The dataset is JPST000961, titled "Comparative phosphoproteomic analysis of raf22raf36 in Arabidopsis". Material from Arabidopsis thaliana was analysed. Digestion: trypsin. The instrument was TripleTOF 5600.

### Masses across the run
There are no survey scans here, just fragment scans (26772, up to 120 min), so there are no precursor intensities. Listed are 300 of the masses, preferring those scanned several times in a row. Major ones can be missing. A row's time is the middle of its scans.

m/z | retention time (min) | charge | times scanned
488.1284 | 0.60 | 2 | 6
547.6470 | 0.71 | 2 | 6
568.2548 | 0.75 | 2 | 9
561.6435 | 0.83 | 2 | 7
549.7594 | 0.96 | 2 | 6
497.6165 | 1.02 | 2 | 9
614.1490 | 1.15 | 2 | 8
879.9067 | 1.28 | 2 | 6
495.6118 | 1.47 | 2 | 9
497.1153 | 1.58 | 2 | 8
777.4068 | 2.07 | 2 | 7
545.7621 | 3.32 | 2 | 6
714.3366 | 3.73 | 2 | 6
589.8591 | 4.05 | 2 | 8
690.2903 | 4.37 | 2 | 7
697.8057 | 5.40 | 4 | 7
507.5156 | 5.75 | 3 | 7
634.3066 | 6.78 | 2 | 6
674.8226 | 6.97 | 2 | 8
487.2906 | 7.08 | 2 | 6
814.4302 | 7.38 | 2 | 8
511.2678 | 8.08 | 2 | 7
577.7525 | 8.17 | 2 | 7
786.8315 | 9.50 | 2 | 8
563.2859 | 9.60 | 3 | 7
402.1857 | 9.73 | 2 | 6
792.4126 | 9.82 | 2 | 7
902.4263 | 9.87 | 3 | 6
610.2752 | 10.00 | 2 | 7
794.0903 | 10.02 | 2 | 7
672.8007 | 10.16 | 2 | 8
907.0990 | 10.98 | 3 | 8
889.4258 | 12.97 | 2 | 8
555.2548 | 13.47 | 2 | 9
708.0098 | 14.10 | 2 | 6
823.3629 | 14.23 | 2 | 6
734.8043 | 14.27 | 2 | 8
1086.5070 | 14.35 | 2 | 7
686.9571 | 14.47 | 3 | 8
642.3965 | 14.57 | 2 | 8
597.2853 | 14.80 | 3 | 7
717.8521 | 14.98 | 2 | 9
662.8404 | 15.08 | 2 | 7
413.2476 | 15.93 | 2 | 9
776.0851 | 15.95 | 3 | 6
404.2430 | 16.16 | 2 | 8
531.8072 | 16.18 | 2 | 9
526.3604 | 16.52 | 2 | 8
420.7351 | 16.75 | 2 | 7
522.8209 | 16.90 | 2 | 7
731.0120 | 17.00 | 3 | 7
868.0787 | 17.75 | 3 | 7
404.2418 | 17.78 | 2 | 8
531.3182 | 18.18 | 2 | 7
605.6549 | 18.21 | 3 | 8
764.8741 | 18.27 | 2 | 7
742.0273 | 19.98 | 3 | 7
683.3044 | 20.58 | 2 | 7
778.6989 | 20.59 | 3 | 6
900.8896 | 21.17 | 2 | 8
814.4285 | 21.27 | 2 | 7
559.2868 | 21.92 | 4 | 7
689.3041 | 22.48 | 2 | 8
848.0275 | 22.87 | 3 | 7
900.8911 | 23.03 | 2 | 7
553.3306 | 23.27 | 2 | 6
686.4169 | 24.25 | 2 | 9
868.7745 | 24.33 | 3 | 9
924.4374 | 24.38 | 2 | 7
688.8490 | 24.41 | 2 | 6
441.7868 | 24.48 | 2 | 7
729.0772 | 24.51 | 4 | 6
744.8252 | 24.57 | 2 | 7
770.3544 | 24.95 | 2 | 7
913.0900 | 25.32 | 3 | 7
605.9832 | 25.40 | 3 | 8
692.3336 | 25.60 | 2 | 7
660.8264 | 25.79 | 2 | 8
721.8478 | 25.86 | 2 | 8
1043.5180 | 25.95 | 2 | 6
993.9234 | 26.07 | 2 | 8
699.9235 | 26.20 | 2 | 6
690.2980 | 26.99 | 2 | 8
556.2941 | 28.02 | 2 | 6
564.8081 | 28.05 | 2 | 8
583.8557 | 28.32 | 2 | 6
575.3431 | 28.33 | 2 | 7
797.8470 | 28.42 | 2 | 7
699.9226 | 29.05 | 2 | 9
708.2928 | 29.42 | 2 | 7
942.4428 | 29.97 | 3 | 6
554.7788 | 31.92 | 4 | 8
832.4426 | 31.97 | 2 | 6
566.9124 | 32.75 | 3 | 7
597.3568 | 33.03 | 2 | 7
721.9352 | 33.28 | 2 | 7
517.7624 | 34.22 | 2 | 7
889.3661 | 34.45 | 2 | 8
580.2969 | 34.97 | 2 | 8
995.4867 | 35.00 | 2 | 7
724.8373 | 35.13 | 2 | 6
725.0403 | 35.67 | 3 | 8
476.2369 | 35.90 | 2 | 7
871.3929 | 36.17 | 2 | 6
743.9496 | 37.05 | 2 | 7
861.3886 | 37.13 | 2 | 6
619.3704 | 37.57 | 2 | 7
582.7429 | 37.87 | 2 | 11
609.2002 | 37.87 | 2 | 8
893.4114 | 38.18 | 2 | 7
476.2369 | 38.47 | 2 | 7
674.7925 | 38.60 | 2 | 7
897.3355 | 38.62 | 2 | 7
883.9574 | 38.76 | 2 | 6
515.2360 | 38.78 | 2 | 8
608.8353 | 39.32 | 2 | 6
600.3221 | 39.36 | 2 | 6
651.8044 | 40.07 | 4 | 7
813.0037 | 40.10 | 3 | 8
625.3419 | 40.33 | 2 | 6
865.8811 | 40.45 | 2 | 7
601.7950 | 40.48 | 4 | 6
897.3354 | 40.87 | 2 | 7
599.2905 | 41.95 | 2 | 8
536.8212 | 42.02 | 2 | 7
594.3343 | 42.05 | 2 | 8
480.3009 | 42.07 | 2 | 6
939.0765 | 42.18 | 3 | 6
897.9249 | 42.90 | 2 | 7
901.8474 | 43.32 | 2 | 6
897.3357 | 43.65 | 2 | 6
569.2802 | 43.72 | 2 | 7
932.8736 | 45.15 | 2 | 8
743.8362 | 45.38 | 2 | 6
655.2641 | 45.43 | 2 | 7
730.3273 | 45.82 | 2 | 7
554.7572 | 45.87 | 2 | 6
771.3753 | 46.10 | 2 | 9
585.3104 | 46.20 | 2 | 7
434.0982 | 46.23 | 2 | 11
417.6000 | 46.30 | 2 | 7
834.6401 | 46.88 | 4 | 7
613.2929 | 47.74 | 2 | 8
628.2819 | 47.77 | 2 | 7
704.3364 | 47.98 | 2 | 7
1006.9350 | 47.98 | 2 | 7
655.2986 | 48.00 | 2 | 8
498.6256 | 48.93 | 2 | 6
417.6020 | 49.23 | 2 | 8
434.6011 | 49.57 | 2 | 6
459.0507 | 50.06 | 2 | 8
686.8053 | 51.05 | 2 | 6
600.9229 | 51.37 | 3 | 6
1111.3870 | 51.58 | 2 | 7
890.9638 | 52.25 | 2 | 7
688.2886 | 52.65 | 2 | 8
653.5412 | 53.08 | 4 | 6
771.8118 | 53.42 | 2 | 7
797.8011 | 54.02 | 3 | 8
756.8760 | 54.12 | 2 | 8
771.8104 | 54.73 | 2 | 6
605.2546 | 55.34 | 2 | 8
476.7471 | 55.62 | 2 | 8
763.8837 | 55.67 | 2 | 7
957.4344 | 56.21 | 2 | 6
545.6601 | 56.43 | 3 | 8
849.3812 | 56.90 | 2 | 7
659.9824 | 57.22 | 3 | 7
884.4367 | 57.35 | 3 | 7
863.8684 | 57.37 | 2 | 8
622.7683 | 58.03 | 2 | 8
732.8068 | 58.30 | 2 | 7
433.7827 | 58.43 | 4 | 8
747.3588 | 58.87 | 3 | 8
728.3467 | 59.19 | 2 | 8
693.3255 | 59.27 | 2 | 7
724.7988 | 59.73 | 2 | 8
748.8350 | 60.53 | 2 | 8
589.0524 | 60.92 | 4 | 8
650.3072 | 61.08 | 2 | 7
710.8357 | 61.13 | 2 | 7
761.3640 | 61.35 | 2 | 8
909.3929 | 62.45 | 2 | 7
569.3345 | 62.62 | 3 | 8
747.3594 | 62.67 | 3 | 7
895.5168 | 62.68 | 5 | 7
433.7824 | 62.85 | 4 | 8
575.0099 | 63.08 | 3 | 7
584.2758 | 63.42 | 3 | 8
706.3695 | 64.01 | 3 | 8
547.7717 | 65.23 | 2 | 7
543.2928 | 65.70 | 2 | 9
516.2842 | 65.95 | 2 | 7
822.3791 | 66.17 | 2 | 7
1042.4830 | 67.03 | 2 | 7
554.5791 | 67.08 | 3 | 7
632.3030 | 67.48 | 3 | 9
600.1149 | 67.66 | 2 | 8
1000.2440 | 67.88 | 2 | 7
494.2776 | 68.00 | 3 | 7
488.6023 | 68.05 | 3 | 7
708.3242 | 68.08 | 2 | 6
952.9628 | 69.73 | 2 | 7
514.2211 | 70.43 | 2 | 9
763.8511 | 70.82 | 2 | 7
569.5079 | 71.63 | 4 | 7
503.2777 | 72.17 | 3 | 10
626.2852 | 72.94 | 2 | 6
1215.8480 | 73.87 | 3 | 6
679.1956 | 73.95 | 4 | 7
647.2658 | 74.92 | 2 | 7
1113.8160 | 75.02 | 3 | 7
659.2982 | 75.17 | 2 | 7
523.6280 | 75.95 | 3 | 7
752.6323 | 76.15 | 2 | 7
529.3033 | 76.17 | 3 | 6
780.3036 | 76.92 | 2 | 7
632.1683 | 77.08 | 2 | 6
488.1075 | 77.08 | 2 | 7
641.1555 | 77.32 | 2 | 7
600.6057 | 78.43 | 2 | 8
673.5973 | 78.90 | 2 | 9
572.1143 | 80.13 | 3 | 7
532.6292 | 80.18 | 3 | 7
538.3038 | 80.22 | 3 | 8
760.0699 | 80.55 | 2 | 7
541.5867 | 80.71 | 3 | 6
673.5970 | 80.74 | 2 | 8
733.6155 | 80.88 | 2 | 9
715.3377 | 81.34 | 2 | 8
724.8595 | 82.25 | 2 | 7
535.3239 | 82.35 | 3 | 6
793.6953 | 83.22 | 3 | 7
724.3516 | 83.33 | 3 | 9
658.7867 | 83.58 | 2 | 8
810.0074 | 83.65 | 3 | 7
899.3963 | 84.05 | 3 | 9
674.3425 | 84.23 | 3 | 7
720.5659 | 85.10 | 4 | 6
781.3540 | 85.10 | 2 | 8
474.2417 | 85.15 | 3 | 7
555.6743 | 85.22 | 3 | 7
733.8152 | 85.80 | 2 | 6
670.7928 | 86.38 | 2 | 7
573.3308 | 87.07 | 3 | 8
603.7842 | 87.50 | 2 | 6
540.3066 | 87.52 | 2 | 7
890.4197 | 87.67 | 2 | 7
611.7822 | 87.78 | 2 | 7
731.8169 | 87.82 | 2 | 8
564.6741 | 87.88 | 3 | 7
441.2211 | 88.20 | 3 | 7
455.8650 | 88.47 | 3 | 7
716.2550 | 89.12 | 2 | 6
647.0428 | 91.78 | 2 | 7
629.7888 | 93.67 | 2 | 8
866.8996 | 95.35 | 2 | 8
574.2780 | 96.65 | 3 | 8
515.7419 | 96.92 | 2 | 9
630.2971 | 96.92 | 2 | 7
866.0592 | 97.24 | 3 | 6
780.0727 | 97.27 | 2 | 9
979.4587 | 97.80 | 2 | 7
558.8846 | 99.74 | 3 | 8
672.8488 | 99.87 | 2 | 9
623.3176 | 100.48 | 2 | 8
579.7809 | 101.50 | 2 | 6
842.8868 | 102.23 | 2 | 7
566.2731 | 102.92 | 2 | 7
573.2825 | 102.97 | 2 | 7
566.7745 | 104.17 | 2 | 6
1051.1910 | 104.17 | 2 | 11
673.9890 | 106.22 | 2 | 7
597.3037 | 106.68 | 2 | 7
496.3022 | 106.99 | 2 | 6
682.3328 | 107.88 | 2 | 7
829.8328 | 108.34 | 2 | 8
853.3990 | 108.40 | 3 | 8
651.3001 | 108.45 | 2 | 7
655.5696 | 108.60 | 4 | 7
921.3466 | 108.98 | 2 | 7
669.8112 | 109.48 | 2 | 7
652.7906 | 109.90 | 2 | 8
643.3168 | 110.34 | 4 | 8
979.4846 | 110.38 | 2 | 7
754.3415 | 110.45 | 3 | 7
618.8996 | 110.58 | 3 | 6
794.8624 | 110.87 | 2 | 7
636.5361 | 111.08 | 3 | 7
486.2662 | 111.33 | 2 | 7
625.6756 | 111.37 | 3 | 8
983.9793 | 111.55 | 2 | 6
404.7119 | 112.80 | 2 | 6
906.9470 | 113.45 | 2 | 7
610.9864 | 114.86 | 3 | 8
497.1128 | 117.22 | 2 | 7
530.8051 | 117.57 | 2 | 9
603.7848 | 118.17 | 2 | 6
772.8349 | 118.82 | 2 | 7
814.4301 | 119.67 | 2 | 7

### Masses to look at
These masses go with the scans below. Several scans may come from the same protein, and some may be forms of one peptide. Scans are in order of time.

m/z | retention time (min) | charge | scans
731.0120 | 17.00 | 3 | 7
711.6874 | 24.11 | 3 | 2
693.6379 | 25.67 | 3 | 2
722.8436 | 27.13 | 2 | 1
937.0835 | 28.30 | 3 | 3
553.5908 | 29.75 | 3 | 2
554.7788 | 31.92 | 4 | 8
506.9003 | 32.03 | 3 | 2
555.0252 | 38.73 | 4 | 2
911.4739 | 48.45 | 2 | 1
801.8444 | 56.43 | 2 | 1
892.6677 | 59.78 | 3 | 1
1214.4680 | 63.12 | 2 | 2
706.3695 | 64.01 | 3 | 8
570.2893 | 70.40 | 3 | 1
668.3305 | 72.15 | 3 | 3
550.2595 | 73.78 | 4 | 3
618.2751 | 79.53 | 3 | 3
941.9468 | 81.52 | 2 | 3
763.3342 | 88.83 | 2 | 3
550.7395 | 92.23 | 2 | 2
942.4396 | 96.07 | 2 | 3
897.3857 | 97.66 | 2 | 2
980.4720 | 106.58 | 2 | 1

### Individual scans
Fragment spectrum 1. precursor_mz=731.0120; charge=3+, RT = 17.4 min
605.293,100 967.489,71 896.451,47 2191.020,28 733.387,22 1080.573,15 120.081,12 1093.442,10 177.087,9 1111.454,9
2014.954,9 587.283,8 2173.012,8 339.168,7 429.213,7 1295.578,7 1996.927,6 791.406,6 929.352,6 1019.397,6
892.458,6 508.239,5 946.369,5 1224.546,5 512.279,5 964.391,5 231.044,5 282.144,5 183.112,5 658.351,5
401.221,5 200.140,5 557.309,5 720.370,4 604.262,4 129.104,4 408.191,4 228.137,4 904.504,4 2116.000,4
Candidate: QVQC(+305.07)ISFIAYKPPSFTG
Chance of being right: 0.85
From: Ribulose bisphosphate carboxylase small subunit 1A, chloroplastic (RBCS-1A, P10795)
Explained peaks: 177.09 y2 +TG | 508.24 y5 +PSF | 605.29 y6 +P | 733.39 y7 +K | 896.45 y8 +Y | 967.49 y9 +A | 1080.57 y10 +I | 228.14 b2 +QV | 964.39 b6 | 1111.45 b7 +F | 1224.55 b8 +I | 1295.58 b9 +A | 2014.95 b15 | 2116.00 b16 +T | 587.28 y6-H2O | 339.17 b3-NH3 | 946.37 b6-H2O | 1093.44 b7-H2O | 1996.93 b15-H2O | 200.14 a2 | 2191.02 parent | 282.14 int(PPS) | 429.21 int(PPSF) | 120.08 imm(F)

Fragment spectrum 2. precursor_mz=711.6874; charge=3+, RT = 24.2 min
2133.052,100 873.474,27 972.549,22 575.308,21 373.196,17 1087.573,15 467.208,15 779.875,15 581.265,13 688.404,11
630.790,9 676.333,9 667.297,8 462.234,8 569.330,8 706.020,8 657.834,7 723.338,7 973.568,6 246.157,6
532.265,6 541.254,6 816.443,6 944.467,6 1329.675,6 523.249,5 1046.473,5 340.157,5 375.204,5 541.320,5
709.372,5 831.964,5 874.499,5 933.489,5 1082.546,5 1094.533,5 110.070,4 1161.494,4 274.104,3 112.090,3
Candidate: RFS(+79.97)PVHELDVGQILSEAR
Chance of being right: 0.99
From: Calmodulin-binding transcription activator 3 (CAMTA3, Q8GSA7)
Explained peaks: 246.16 y2 +AR | 375.20 y3 +E | 462.23 y4 +S | 575.31 y5 +L | 688.40 y6 +I | 816.44 y7 +Q | 873.47 y8 +G | 972.55 y9 +V | 1087.57 y10 +D | 1329.68 y12 +EL | 667.30 b5 | 467.21 b7^2 +HE | 1046.47 b8 +L | 1161.49 b9 +D | 581.27 b9^2 | 630.79 b10^2 +V | 723.34 b12^2 +GQ | 779.88 b13^2 +I | 944.47 b16^2 +LSE | 373.20 b3-H3PO4 | 569.33 b5-H3PO4 | 532.27 b9-H3PO4^2 | 706.02 parent-NH3^3 | 2133.05 parent | 110.07 imm(H)

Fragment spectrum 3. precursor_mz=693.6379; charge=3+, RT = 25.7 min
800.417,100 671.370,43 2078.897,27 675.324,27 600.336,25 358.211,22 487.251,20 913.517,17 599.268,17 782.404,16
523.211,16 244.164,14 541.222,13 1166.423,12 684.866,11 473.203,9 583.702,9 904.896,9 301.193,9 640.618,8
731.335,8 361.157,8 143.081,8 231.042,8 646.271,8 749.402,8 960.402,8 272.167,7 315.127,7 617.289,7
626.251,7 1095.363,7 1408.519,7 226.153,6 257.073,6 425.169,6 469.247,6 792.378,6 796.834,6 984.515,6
Candidate: AAQDSVC(+305.07)DAIEAIEGGPK
Chance of being right: 0.85
From: Coproporphyrinogen-III oxidase 1, chloroplastic (CPX1, Q9LR75)
Explained peaks: 244.16 y2 +PK | 301.19 y3 +G | 358.21 y4 +G | 487.25 y5 +E | 600.34 y6 +I | 671.37 y7 +A | 800.42 y8 +E | 904.90 y15^2 | 143.08 b2 +AA | 473.20 b5 +QDS | 1095.36 b8 +VC(+305.07)D | 1166.42 b9 +A | 1408.52 b11 +IE | 469.25 y5-H2O | 782.40 y8-H2O | 960.40 y16-NH3^2 | 2078.90 parent

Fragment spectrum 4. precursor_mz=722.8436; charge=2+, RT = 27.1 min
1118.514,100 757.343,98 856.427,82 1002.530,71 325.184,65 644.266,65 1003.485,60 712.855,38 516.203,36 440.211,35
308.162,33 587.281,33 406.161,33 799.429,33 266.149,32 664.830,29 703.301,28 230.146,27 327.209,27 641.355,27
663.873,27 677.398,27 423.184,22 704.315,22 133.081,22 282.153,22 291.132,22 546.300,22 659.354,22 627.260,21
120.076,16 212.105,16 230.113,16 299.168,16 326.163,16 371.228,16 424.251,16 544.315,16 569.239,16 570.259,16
Candidate: not identified

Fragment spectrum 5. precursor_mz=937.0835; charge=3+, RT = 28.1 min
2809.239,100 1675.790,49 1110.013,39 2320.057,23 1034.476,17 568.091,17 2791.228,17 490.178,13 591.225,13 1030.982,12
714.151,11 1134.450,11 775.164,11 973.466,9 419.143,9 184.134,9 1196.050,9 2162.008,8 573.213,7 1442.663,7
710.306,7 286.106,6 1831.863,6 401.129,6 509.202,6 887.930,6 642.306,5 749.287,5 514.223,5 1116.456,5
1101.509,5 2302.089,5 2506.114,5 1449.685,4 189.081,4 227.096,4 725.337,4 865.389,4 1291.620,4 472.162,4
Candidate: DTSDATGTDNGVPESAEKPVQMETDSK
Chance of being right: 0.99
From: Heat shock 70 kDa protein 14 (HSP70-14, Q9S7C0) (or a close relative)
Explained peaks: 710.31 y6 | 1034.48 y9 +PVQ | 1291.62 y11 +EK | 1449.69 y13 +SA | 725.34 y13^2 | 1675.79 y15 +PE | 887.93 y16^2 +V | 1831.86 y17 +G | 973.47 y18^2 +N | 1030.98 y19^2 +D | 2162.01 y20 +T | 1110.01 y21^2 +G | 2320.06 y22 +T | 1196.05 y23^2 +A | 2506.11 y24 +D | 419.14 b4 | 490.18 b5 +A | 591.23 b6 +T | 749.29 b8 +GT | 1134.45 b12 | 1101.51 y21-NH3^2 | 2302.09 y22-H2O | 286.11 b3-H2O | 401.13 b4-H2O | 472.16 b5-H2O | 573.21 b6-H2O | 1116.46 b12-H2O | 2809.24 parent | 642.31 int(PESAEK)

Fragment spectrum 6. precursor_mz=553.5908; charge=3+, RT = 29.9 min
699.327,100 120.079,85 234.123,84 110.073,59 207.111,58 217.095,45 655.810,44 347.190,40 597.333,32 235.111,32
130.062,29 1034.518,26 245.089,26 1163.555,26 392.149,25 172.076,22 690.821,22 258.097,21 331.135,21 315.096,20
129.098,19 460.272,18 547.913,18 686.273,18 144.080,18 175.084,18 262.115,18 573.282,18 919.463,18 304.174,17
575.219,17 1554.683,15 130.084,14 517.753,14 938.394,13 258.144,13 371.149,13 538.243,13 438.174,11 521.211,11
Candidate: NFSFEDANHHIAEK
Chance of being right: 0.99
From: NADH dehydrogenase [ubiquinone] 1 alpha subcomplex subunit 9, mitochondrial (At2g20360, Q9SK66)
Explained peaks: 347.19 y3 +AEK | 460.27 y4 +I | 597.33 y5 +H | 919.46 y8 +ANH | 1034.52 y9 +D | 517.75 y9^2 | 1163.56 y10 +E | 655.81 y11^2 +F | 699.33 y12^2 +S | 262.12 b2 +NF | 130.08 y1-NH3 | 258.14 y2-H2O | 690.82 y12-NH3^2 | 245.09 b2-NH3 | 331.14 b3-H2O | 234.12 a2 | 547.91 parent-NH3^3 | 438.17 int(DANH) | 110.07 imm(H) | 120.08 imm(F)

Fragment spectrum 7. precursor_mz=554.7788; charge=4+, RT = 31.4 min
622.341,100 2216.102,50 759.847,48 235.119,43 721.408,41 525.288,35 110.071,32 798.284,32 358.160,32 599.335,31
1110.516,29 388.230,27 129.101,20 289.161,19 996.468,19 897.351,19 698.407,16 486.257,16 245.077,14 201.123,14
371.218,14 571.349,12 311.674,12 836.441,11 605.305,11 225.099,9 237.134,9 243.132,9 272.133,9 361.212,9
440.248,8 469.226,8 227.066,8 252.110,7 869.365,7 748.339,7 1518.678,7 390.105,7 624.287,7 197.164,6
Candidate: KLEDIVPSSHNC(+57.02)DVPHVNR
Chance of being right: 0.99
From: Eukaryotic translation initiation factor 5A-2 (ELF5A-2, Q93VP3) (or a close relative)
Explained peaks: 289.16 y2 +NR | 388.23 y3 +V | 525.29 y4 +H | 622.34 y5 +P | 311.67 y5^2 | 721.41 y6 +V | 361.21 y6^2 | 836.44 y7 +D | 996.47 y8 +C(+57.02) | 1110.52 y9 +N | 624.29 y10^2 +H | 1518.68 y13 +PSS | 759.85 y13^2 | 486.26 b4 | 599.34 b5 +I | 698.41 b6 +V | 748.34 b13^2 | 272.13 y2-NH3 | 469.23 b4-NH3 | 235.12 b4-NH3^2 | 571.35 a5 | 225.10 int(SH) | 227.07 int(ED-H2O) | 237.13 int(HV) | 243.13 int(LE) | 245.08 int(ED) | 252.11 int(HN) | 358.16 int(LED) | 390.11 int(NC(+57.02)D) | 110.07 imm(H)

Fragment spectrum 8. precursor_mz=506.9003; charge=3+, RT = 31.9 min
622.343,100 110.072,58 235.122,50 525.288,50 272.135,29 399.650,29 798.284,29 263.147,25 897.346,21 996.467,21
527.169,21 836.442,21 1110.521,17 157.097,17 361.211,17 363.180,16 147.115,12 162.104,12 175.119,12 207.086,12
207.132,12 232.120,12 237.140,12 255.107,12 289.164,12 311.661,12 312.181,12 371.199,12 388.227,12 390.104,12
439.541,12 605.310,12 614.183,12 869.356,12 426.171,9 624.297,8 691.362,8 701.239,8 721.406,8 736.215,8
Compared with scan 7, this peptide measures about 697.41 Da lighter. The peaks in common include scan 7's y4, y5, y6, y6^2, y7, y8, y9 and y10^2.
Candidate: PSSHNC(+57.02)DVPHVNR
Chance of being right: 0.99
From: Eukaryotic translation initiation factor 5A-2 (ELF5A-2, Q93VP3) (or a close relative)
Explained peaks: 175.12 y1 +R | 289.16 y2 +N | 388.23 y3 +V | 525.29 y4 +H | 263.15 y4^2 | 622.34 y5 +P | 721.41 y6 +V | 361.21 y6^2 | 836.44 y7 +D | 996.47 y8 +C(+57.02) | 1110.52 y9 +N | 624.30 y10^2 +H | 798.28 b7 | 399.65 b7^2 | 897.35 b8 +V | 272.14 y2-NH3 | 371.20 y3-NH3 | 605.31 y5-NH3 | 157.10 a2 | 869.36 a8 | 426.17 int(SSHN) | 527.17 int(HNC(+57.02)D) | 110.07 imm(H)

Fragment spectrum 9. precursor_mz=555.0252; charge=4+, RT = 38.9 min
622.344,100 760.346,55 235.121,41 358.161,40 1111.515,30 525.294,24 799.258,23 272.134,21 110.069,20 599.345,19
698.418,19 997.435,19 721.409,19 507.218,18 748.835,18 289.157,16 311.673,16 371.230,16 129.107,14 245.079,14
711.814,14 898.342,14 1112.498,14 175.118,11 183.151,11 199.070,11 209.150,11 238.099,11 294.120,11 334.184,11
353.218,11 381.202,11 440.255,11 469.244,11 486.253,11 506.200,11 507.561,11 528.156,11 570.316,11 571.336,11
Against scan 7, the neutral mass is about 0.99 Da heavier. Recurring here: scan 7's b4, b5, b6, y2, y4, y5, y5^2 and y6. Shifted by that mass, divided by the ion's charge: scan 7's b13^2 to 748.84, y9 to 1111.52, y13^2 to 760.35.
Candidate: KLEDIVPSSHN(+0.98)C(+57.02)DVPHVNR
Chance of being right: 0.95
From: Eukaryotic translation initiation factor 5A-2 (ELF5A-2, Q93VP3) (or a close relative)
Explained peaks: 175.12 y1 +R | 289.16 y2 +N | 525.29 y4 +HV | 622.34 y5 +P | 311.67 y5^2 | 721.41 y6 +V | 1111.52 y9 +N(+0.98)C(+57.02)D | 711.81 y12^2 +SSH | 760.35 y13^2 +P | 507.22 y13^3 | 371.23 b3 +KLE | 486.25 b4 +D | 599.35 b5 +I | 698.42 b6 +V | 748.84 b13^2 | 272.13 y2-NH3 | 353.22 b3-H2O | 235.12 b4-NH3^2 | 245.08 int(ED) | 358.16 int(LED) | 528.16 int(HN(+0.98)C(+57.02)D) | 110.07 imm(H)

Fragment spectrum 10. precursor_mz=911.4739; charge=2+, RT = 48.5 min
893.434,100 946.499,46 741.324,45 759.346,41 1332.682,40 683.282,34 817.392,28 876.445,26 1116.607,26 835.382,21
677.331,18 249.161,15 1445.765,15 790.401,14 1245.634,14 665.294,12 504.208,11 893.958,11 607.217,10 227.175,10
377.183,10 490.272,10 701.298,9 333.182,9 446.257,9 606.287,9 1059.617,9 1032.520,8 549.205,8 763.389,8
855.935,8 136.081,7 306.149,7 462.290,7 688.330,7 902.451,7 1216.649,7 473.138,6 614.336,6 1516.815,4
Candidate: AAYALSEGLGVIAC(+57.02)IGEK
Chance of being right: 0.99
From: Triosephosphate isomerase, chloroplastic (TIM, Q9SKP6)
Explained peaks: 333.18 y3 +GEK | 446.26 y4 +I | 606.29 y5 +C(+57.02) | 677.33 y6 +A | 790.40 y7 +I | 946.50 y9 +GV | 1116.61 y11 +GL | 1245.63 y12 +E | 1332.68 y13 +S | 1445.77 y14 +L | 1516.82 y15 +A | 306.15 b3 +AAY | 377.18 b4 +A | 490.27 b5 +L | 876.45 b9 | 1032.52 b11 +GV | 1216.65 b13 +IA | 688.33 b7-H2O | 902.45 parent-H2O^2

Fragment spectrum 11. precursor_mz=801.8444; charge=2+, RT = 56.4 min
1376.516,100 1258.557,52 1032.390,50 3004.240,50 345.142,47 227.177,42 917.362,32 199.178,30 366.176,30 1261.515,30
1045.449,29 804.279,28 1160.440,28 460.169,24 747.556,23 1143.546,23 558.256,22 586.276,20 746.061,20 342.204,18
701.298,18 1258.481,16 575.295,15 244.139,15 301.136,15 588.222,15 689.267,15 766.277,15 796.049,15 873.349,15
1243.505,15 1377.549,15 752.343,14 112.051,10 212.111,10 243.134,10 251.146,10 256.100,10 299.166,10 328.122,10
Candidate: LIDTDGDYHIDPND
Chance of being right: 0.80
From: MA3 DOMAIN-CONTAINING TRANSLATION REGULATORY FACTOR 3 (MRF3, Q8W4Q4), if the peptide is right
Explained peaks: 345.14 y3 +PND | 460.17 y4 +D | 1160.44 y10 | 1261.52 y11 +T | 1376.52 y12 +D | 227.18 b2 +LI | 342.20 b3 +D | 1143.55 b10 | 1258.56 b11 +D | 1243.51 y11-H2O | 199.18 a2

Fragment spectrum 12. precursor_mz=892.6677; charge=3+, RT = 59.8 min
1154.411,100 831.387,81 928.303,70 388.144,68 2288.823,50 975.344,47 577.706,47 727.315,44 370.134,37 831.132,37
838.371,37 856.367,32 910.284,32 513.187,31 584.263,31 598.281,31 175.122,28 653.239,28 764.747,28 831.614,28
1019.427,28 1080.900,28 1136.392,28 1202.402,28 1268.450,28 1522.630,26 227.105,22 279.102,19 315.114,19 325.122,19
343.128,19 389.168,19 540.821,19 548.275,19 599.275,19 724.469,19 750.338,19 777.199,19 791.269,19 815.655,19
Candidate: AGGSDPLEEYC(+57.02)NDNPETDEC(+305.07)R
Chance of being right: 0.35
From: Calvin cycle protein CP12-1, chloroplastic (CP12-1, O22914), if the peptide is right
Explained peaks: 175.12 y1 +R | 928.30 y5 | 1154.41 y7 +PE | 577.71 y7^2 | 1268.45 y8 +N | 975.34 y13^2 | 2288.82 y16 +PLE | 388.14 b5 | 598.28 b7 +PL | 727.32 b8 +E | 856.37 b9 +E | 1019.43 b10 +Y | 1136.39 y7-H2O | 370.13 b5-H2O | 838.37 b9-H2O

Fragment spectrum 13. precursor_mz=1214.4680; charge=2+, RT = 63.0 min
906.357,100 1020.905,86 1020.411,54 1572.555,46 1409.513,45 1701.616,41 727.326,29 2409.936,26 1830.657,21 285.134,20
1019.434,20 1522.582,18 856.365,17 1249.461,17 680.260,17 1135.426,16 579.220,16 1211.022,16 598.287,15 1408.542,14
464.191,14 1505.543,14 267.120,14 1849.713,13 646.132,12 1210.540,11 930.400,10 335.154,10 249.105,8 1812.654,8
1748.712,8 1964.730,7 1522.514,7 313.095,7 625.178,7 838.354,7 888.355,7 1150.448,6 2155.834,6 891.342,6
Candidate: AGGSDPLEEYC(+57.02)NDNPETDEC(+57.02)R
Chance of being right: 0.99
From: Calvin cycle protein CP12-1, chloroplastic (CP12-1, O22914)
Explained peaks: 335.15 y2 +C(+57.02)R | 464.19 y3 +E | 579.22 y4 +D | 680.26 y5 +T | 906.36 y7 +PE | 1020.41 y8 +N | 1135.43 y9 +D | 1249.46 y10 +N | 1409.51 y11 +C(+57.02) | 1572.56 y12 +Y | 1701.62 y13 +E | 1830.66 y14 +E | 1020.91 y16^2 +PL | 2155.83 y17 +D | 1150.45 y19^2 +GS | 598.29 b7 | 727.33 b8 +E | 856.37 b9 +E | 1019.43 b10 +Y | 1408.54 b13 +C(+57.02)ND | 1522.58 b14 +N | 1849.71 b17 +PET | 1964.73 b18 +D | 888.36 y7-H2O | 1812.65 y14-H2O | 838.35 b9-H2O | 1505.54 b14-NH3

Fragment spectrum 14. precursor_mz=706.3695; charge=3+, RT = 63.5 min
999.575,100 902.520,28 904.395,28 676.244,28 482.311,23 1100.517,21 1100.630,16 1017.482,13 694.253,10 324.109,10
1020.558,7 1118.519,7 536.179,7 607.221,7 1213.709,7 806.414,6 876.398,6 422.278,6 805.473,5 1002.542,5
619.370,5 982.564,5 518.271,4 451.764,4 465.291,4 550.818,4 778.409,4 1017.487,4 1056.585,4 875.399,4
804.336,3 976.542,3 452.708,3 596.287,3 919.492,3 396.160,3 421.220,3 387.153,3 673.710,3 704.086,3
Candidate: RS(+79.97)PDASPIITPPVSHPPLR
Chance of being right: 0.98
From: TOM1-like protein 6 (TOL6, O80910)
Explained peaks: 482.31 y4 | 619.37 y5 +H | 805.47 y7 +VS | 902.52 y8 +P | 451.76 y8^2 | 999.58 y9 +P | 1100.63 y10 +T | 550.82 y10^2 | 1213.71 y11 +I | 324.11 b2 +RS(+79.97) | 607.22 b5 +PDA | 694.25 b6 +S | 396.16 b7^2 +P | 904.40 b8 +I | 452.71 b8^2 | 1017.48 b9 +I | 1118.52 b10 +T | 465.29 y4-NH3 | 982.56 y9-NH3 | 596.29 b6-H3PO4 | 676.24 b6-H2O | 387.15 b7-H2O^2 | 806.41 b8-H3PO4 | 919.49 b9-H3PO4 | 1020.56 b10-H3PO4 | 1100.52 b10-H2O | 876.40 a8 | 673.71 parent-H3PO4^3 | 421.22 int(PVSH) | 518.27 int(PPVSH)

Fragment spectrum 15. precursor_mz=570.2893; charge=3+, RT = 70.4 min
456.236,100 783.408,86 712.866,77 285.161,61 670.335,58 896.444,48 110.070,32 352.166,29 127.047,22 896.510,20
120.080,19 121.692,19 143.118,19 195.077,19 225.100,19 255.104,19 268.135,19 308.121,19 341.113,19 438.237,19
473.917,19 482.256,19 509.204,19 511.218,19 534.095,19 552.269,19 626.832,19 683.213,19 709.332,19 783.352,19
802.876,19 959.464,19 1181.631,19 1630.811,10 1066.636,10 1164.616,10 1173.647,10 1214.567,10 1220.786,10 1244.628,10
Candidate: NGIGDADGIIIVDHGSR
Chance of being right: 0.90
From: Sirohydrochlorin ferrochelatase, chloroplastic (SIRB, Q84JH7)
Explained peaks: 456.24 y4 | 670.34 y6 +VD | 783.41 y7 +I | 896.51 y8 +I | 1181.63 y11 +DGI | 626.83 y12^2 +A | 712.87 y14^2 +GD | 285.16 b3 +NGI | 1164.62 y11-NH3 | 268.14 b3-NH3 | 511.22 b6-NH3 | 352.17 int(VDH) | 110.07 imm(H)

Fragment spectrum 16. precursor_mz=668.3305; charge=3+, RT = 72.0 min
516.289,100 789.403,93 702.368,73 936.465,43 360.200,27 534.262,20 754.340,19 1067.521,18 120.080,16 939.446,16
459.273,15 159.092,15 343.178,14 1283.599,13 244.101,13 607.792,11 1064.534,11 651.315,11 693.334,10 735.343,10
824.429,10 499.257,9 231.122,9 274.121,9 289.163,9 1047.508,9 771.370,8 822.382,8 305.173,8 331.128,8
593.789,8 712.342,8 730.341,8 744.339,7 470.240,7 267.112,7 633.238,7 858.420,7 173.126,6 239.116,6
Candidate: GKHETASIDQFSWGVANR
Chance of being right: 0.99
From: Glutamine synthetase, chloroplastic/mitochondrial (GLN2, Q43127)
Explained peaks: 289.16 y2 +NR | 360.20 y3 +A | 459.27 y4 +V | 516.29 y5 +G | 702.37 y6 +W | 789.40 y7 +S | 936.47 y8 +F | 1064.53 y9 +Q | 824.43 b8 | 939.45 b9 +D | 1067.52 b10 +Q | 534.26 b10^2 | 607.79 b11^2 +F | 651.32 b12^2 +S | 744.34 b13^2 +W | 822.38 b15^2 +GV | 343.18 y3-NH3 | 499.26 y5-NH3 | 1047.51 y9-NH3 | 305.17 b3-H2O | 693.33 b7-H2O | 1283.60 b12-H2O | 735.34 b13-H2O^2 | 274.12 int(SW) | 120.08 imm(F) | 159.09 imm(W)

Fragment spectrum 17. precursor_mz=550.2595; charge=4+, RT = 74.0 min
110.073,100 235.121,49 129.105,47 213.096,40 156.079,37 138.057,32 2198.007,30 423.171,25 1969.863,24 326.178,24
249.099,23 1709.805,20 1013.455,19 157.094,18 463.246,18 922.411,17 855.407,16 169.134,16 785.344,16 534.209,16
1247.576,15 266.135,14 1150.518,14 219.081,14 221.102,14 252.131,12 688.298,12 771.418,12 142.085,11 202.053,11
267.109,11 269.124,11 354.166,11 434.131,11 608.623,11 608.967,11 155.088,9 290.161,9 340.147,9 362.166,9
Candidate: GVAM(+15.99)NPVEHPHGGGNHQHIGH
Chance of being right: 0.98
From: Large ribosomal subunit protein uL2z (RPL8A, P46286) (or a close relative)
Explained peaks: 156.08 y1 +H | 213.10 y2 +G | 326.18 y3 +I | 463.25 y4 +H | 155.09 y4^3 | 1013.46 y10 | 1150.52 y11 +H | 1247.58 y12 +P | 1709.81 y16 | 855.41 y16^2 | 608.62 y17^3 +N | 157.09 b2 +GV | 129.11 a2 | 2198.01 parent | 219.08 int(AM(+15.99)) | 235.12 int(HP) | 249.10 int(EH-H2O) | 267.11 int(EH) | 110.07 imm(H)

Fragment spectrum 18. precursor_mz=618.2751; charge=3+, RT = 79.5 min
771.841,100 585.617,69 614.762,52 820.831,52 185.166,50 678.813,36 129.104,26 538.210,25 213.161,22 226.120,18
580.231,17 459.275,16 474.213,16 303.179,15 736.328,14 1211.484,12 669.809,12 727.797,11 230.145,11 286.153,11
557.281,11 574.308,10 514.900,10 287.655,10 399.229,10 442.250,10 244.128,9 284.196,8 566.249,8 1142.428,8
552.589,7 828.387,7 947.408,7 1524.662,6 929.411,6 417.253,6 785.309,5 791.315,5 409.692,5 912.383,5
Candidate: VIADKPS(+79.97)DEEDDRQR
Chance of being right: 0.99
From: At1g80930/F23A5_23 (At1g80930, Q9SAG7)
Explained peaks: 303.18 y2 +QR | 459.28 y3 +R | 230.15 y3^2 | 574.31 y4 +D | 287.66 y4^2 | 409.69 y6^2 +ED | 947.41 y7 +E | 474.21 y7^2 | 727.80 y11^2 | 785.31 y12^2 +D | 820.83 y13^2 +A | 213.16 b2 +VI | 284.20 b3 +A | 399.23 b4 +D | 286.15 y2-NH3 | 442.25 y3-NH3 | 557.28 y4-NH3 | 929.41 y7-H2O | 614.76 y10-H3PO4^2 | 678.81 y11-H3PO4^2 | 736.33 y12-H3PO4^2 | 771.84 y13-H3PO4^2 | 828.39 y14-H3PO4^2 | 185.17 a2 | 585.62 parent-H3PO4^3 | 244.13 int(DK)

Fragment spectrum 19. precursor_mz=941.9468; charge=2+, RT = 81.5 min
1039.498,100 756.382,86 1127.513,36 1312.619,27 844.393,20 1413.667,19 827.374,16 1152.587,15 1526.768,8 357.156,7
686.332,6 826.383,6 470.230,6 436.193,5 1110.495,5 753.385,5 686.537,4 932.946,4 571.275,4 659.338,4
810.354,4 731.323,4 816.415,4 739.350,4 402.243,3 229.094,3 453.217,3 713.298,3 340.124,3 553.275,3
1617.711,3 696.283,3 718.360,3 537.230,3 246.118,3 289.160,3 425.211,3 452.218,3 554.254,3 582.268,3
Candidate: NGGQLTC(+57.02)LPGEPPC(+57.02)LNR
Chance of being right: 0.99
From: GDSL esterase/lipase At1g29660 (At1g29660, Q9C7N5)
Explained peaks: 289.16 y2 +NR | 402.24 y3 +L | 659.34 y5 +PC(+57.02) | 756.38 y6 +P | 1039.50 y9 +PGE | 1152.59 y10 +L | 1312.62 y11 +C(+57.02) | 1413.67 y12 +T | 1526.77 y13 +L | 229.09 b3 +NGG | 357.16 b4 +Q | 470.23 b5 +L | 571.28 b6 +T | 731.32 b7 +C(+57.02) | 844.39 b8 +L | 1127.51 b11 +PGE | 739.35 y6-NH3 | 340.12 b4-NH3 | 452.22 b5-H2O | 453.22 b5-NH3 | 553.28 b6-H2O | 554.25 b6-NH3 | 713.30 b7-H2O | 826.38 b8-H2O | 827.37 b8-NH3 | 1110.50 b11-NH3 | 932.95 parent-H2O^2 | 582.27 int(PPC(+57.02)LN)

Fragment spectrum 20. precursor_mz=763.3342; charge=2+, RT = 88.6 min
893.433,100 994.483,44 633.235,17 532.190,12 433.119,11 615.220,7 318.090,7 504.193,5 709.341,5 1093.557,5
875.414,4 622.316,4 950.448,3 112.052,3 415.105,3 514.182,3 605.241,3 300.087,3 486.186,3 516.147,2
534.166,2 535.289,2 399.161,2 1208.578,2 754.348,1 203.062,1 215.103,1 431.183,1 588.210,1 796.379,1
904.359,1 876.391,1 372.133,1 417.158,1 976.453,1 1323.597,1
Candidate: DSDDVTPSSSSSSVR
Chance of being right: 0.99
From: Coproporphyrinogen-III oxidase 1, chloroplastic (CPX1, Q9LR75)
Explained peaks: 535.29 y5 | 622.32 y6 +S | 709.34 y7 +S | 796.38 y8 +S | 893.43 y9 +P | 994.48 y10 +T | 1093.56 y11 +V | 1208.58 y12 +D | 1323.60 y13 +D | 318.09 b3 +DSD | 433.12 b4 +D | 532.19 b5 +V | 633.24 b6 +T | 904.36 b9 +PSS | 875.41 y9-H2O | 876.39 y9-NH3 | 976.45 y10-H2O | 300.09 b3-H2O | 415.11 b4-H2O | 514.18 b5-H2O | 615.22 b6-H2O | 504.19 a5 | 605.24 a6 | 215.10 int(DV)

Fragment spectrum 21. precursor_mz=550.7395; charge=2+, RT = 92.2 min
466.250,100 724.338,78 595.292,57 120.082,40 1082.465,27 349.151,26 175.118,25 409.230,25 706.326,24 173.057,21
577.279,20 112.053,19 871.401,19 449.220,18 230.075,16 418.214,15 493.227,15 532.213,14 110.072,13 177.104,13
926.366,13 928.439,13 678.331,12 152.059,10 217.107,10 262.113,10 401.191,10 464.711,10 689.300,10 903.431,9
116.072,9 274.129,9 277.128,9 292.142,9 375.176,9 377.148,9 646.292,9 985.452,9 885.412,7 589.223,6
Candidate: N(+0.98)GGFEEGPHR
Chance of being right: 0.99
From: F17A17.37 protein (ATHA2-1, Q9SFB1)
Explained peaks: 175.12 y1 +R | 409.23 y3 +PH | 466.25 y4 +G | 595.29 y5 +E | 724.34 y6 +E | 871.40 y7 +F | 928.44 y8 +G | 464.71 y8^2 | 985.45 y9 +G | 493.23 y9^2 | 173.06 b2 +N(+0.98)G | 230.08 b3 +G | 377.15 b4 +F | 926.37 b9 | 449.22 y4-NH3 | 577.28 y5-H2O | 706.33 y6-H2O | 349.15 a4 | 292.14 int(GPH) | 110.07 imm(H) | 120.08 imm(F)

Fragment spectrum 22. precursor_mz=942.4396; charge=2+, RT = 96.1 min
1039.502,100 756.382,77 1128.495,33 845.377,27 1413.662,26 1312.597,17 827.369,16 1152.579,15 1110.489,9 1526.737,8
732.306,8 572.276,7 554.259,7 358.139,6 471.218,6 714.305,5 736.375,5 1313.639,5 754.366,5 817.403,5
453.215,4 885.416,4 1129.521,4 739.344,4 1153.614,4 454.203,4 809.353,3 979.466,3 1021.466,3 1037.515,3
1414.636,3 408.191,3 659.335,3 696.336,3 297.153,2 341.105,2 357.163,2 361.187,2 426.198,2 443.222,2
Compared with scan 19, the neutral mass is about 0.99 Da heavier. Shared peaks include scan 19's y5, y6, y9, y10, y11, y12 and y13. Moved by the same mass: that scan's b4 to 358.14, b5 to 471.22, b7 to 732.31, b8 to 845.38, b11 to 1128.50.
Candidate: N(+0.98)GGQLTC(+57.02)LPGEPPC(+57.02)LNR
Chance of being right: 0.95
From: GDSL esterase/lipase At1g29660 (At1g29660, Q9C7N5)
Explained peaks: 659.34 y5 | 756.38 y6 +P | 885.42 y7 +E | 1039.50 y9 +PG | 1152.58 y10 +L | 1312.60 y11 +C(+57.02) | 1413.66 y12 +T | 1526.74 y13 +L | 358.14 b4 | 471.22 b5 +L | 572.28 b6 +T | 732.31 b7 +C(+57.02) | 845.38 b8 +L | 1128.50 b11 +PGE | 739.34 y6-NH3 | 341.11 b4-NH3 | 453.22 b5-H2O | 554.26 b6-H2O | 827.37 b8-H2O | 1110.49 b11-H2O | 443.22 a5

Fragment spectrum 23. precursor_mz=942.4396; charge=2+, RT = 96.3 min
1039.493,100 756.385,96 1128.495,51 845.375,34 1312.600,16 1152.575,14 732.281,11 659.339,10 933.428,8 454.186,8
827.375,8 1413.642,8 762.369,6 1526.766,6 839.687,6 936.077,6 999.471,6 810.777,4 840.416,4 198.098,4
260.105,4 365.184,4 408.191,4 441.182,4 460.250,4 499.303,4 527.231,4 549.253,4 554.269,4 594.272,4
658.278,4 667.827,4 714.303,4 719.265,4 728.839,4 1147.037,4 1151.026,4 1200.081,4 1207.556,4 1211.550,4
Same precursor as scan 22 and at about the same time. Shared peaks include that scan's b11, y5, y6, y9, y10, y11, y12 and y13.
Candidate: N(+0.98)GGQLTC(+57.02)LPGEPPC(+57.02)LNR
Chance of being right: 0.90
From: GDSL esterase/lipase At1g29660 (At1g29660, Q9C7N5)
Explained peaks: 659.34 y5 | 756.39 y6 +P | 1039.49 y9 +PGE | 1152.58 y10 +L | 1312.60 y11 +C(+57.02) | 1413.64 y12 +T | 1526.77 y13 +L | 845.38 b8 | 999.47 b10 +PG | 1128.50 b11 +E | 454.19 b5-NH3 | 827.38 b8-H2O | 1207.56 b12-H2O | 933.43 parent-H2O^2

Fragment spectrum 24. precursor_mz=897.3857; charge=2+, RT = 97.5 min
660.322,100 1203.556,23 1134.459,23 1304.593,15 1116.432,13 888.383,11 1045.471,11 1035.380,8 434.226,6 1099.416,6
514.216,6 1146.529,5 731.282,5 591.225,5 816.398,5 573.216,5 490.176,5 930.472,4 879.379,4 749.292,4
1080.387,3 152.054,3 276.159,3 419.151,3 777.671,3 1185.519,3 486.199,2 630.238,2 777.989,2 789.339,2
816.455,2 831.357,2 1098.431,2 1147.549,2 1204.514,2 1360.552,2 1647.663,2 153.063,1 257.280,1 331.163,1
Relative to scan 5, this peptide measures about 1015.47 Da lighter. Recurring here: scan 5's b5, b6, b8 and b12. Moved by the same mass: scan 5's y15 to 660.32 (y6 here), y17 to 816.40 (y8 here), y20 to 1146.53 (y11 here), y22 to 1304.59 (y13 here).
Candidate: DTSDATGTDNGVPESAEK
Chance of being right: 0.99
From: Heat shock 70 kDa protein 14 (HSP70-14, Q9S7C0) (or a close relative)
Explained peaks: 276.16 y2 +EK | 434.23 y4 +SA | 660.32 y6 +PE | 816.40 y8 +GV | 1045.47 y10 +DN | 1146.53 y11 +T | 1203.56 y12 +G | 1304.59 y13 +T | 789.34 y16^2 +SDA | 490.18 b5 | 591.23 b6 +T | 749.29 b8 +GT | 1035.38 b11 +DNG | 1134.46 b12 +V | 1360.55 b14 +PE | 1647.66 b17 +SAE | 1185.52 y12-H2O | 831.36 y17-NH3^2 | 573.22 b6-H2O | 630.24 b7-H2O | 731.28 b8-H2O | 1116.43 b12-H2O | 888.38 parent-H2O^2 | 331.16 int(ATGT) | 514.22 int(PESAE)

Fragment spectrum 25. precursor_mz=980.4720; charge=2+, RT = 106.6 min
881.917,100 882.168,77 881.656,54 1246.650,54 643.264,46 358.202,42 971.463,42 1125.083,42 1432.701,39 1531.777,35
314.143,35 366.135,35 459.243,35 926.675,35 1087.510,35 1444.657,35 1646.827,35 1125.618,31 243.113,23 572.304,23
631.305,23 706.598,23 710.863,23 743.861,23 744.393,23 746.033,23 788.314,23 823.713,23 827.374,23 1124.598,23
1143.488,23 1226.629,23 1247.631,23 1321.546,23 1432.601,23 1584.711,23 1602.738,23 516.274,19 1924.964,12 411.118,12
Candidate: NQADVDALM(+15.99)LELDGTPNK
Chance of being right: 0.99
From: Enolase 1, chloroplastic (ENO1, Q9C9C4)
Explained peaks: 358.20 y3 +PNK | 516.27 y5 +GT | 631.31 y6 +D | 744.39 y7 +L | 1246.65 y11 | 1432.70 y13 +DA | 1531.78 y14 +V | 1646.83 y15 +D | 243.11 b2 +NQ | 314.14 b3 +A | 643.26 b6 +DVD | 827.37 b8 +AL | 1087.51 b10 +M(+15.99)L | 1444.66 b13 +ELD | 1602.74 b15 +GT | 1584.71 b15-H2O | 971.46 parent-H2O^2

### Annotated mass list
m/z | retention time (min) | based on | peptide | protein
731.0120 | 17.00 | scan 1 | QVQC(+305.07)ISFIAYKPPSFTG | RBCS-1A
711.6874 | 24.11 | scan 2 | RFS(+79.97)PVHELDVGQILSEAR | CAMTA3
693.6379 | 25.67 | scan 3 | AAQDSVC(+305.07)DAIEAIEGGPK | CPX1
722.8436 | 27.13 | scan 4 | unlabelled | -
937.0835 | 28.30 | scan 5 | DTSDATGTDNGVPESAEKPVQMETDSK | HSP70-14 (or a close relative)
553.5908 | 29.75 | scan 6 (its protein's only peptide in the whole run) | NFSFEDANHHIAEK | At2g20360 (rests on one peptide)
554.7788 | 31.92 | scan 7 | KLEDIVPSSHNC(+57.02)DVPHVNR | ELF5A-2 (or a close relative)
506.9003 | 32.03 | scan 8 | PSSHNC(+57.02)DVPHVNR | ELF5A-2 (or a close relative)
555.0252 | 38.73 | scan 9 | KLEDIVPSSHN(+0.98)C(+57.02)DVPHVNR | ELF5A-2 (or a close relative)
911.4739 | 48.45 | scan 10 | AAYALSEGLGVIAC(+57.02)IGEK | TIM
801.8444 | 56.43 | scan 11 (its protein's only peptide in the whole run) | LIDTDGDYHIDPND (uncertain) | MRF3, if the peptide is right (rests on one peptide)
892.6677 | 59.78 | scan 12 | AGGSDPLEEYC(+57.02)NDNPETDEC(+305.07)R (only a guess) | CP12-1, if the peptide is right
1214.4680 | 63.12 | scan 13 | AGGSDPLEEYC(+57.02)NDNPETDEC(+57.02)R | CP12-1
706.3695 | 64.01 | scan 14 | RS(+79.97)PDASPIITPPVSHPPLR | TOL6
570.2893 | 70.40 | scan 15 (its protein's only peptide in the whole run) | NGIGDADGIIIVDHGSR | SIRB (rests on one peptide)
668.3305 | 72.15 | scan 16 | GKHETASIDQFSWGVANR | GLN2
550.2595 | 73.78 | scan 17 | GVAM(+15.99)NPVEHPHGGGNHQHIGH | RPL8A (or a close relative)
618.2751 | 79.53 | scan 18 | VIADKPS(+79.97)DEEDDRQR | At1g80930/F23A5_23 (Q9SAG7)
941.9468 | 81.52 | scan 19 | NGGQLTC(+57.02)LPGEPPC(+57.02)LNR | At1g29660
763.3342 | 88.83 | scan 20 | DSDDVTPSSSSSSVR | CPX1
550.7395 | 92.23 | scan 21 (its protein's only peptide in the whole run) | N(+0.98)GGFEEGPHR | ATHA2-1 (rests on one peptide)
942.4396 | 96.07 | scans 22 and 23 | N(+0.98)GGQLTC(+57.02)LPGEPPC(+57.02)LNR | At1g29660
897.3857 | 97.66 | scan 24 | DTSDATGTDNGVPESAEK | HSP70-14 (or a close relative)
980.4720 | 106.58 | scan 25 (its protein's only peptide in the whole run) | NQADVDALM(+15.99)LELDGTPNK | ENO1 (rests on one peptide)

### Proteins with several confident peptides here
- Scans 3 and 20: 2 peptides of Coproporphyrinogen-III oxidase 1, chloroplastic (CPX1, Q9LR75). These scans cover residues 67-81 and 90-107 of its 386 residues.
- Scans 5 and 24: 2 peptides of Heat shock 70 kDa protein 14 (HSP70-14, Q9S7C0). These scans cover residues 545-571 of its 831 residues. Each could also come from a close relative.
- Scans 7, 8 and 9: 2 peptides of Eukaryotic translation initiation factor 5A-2 (ELF5A-2, Q93VP3). These scans cover residues 69-87 of its 159 residues. Each could also come from a close relative.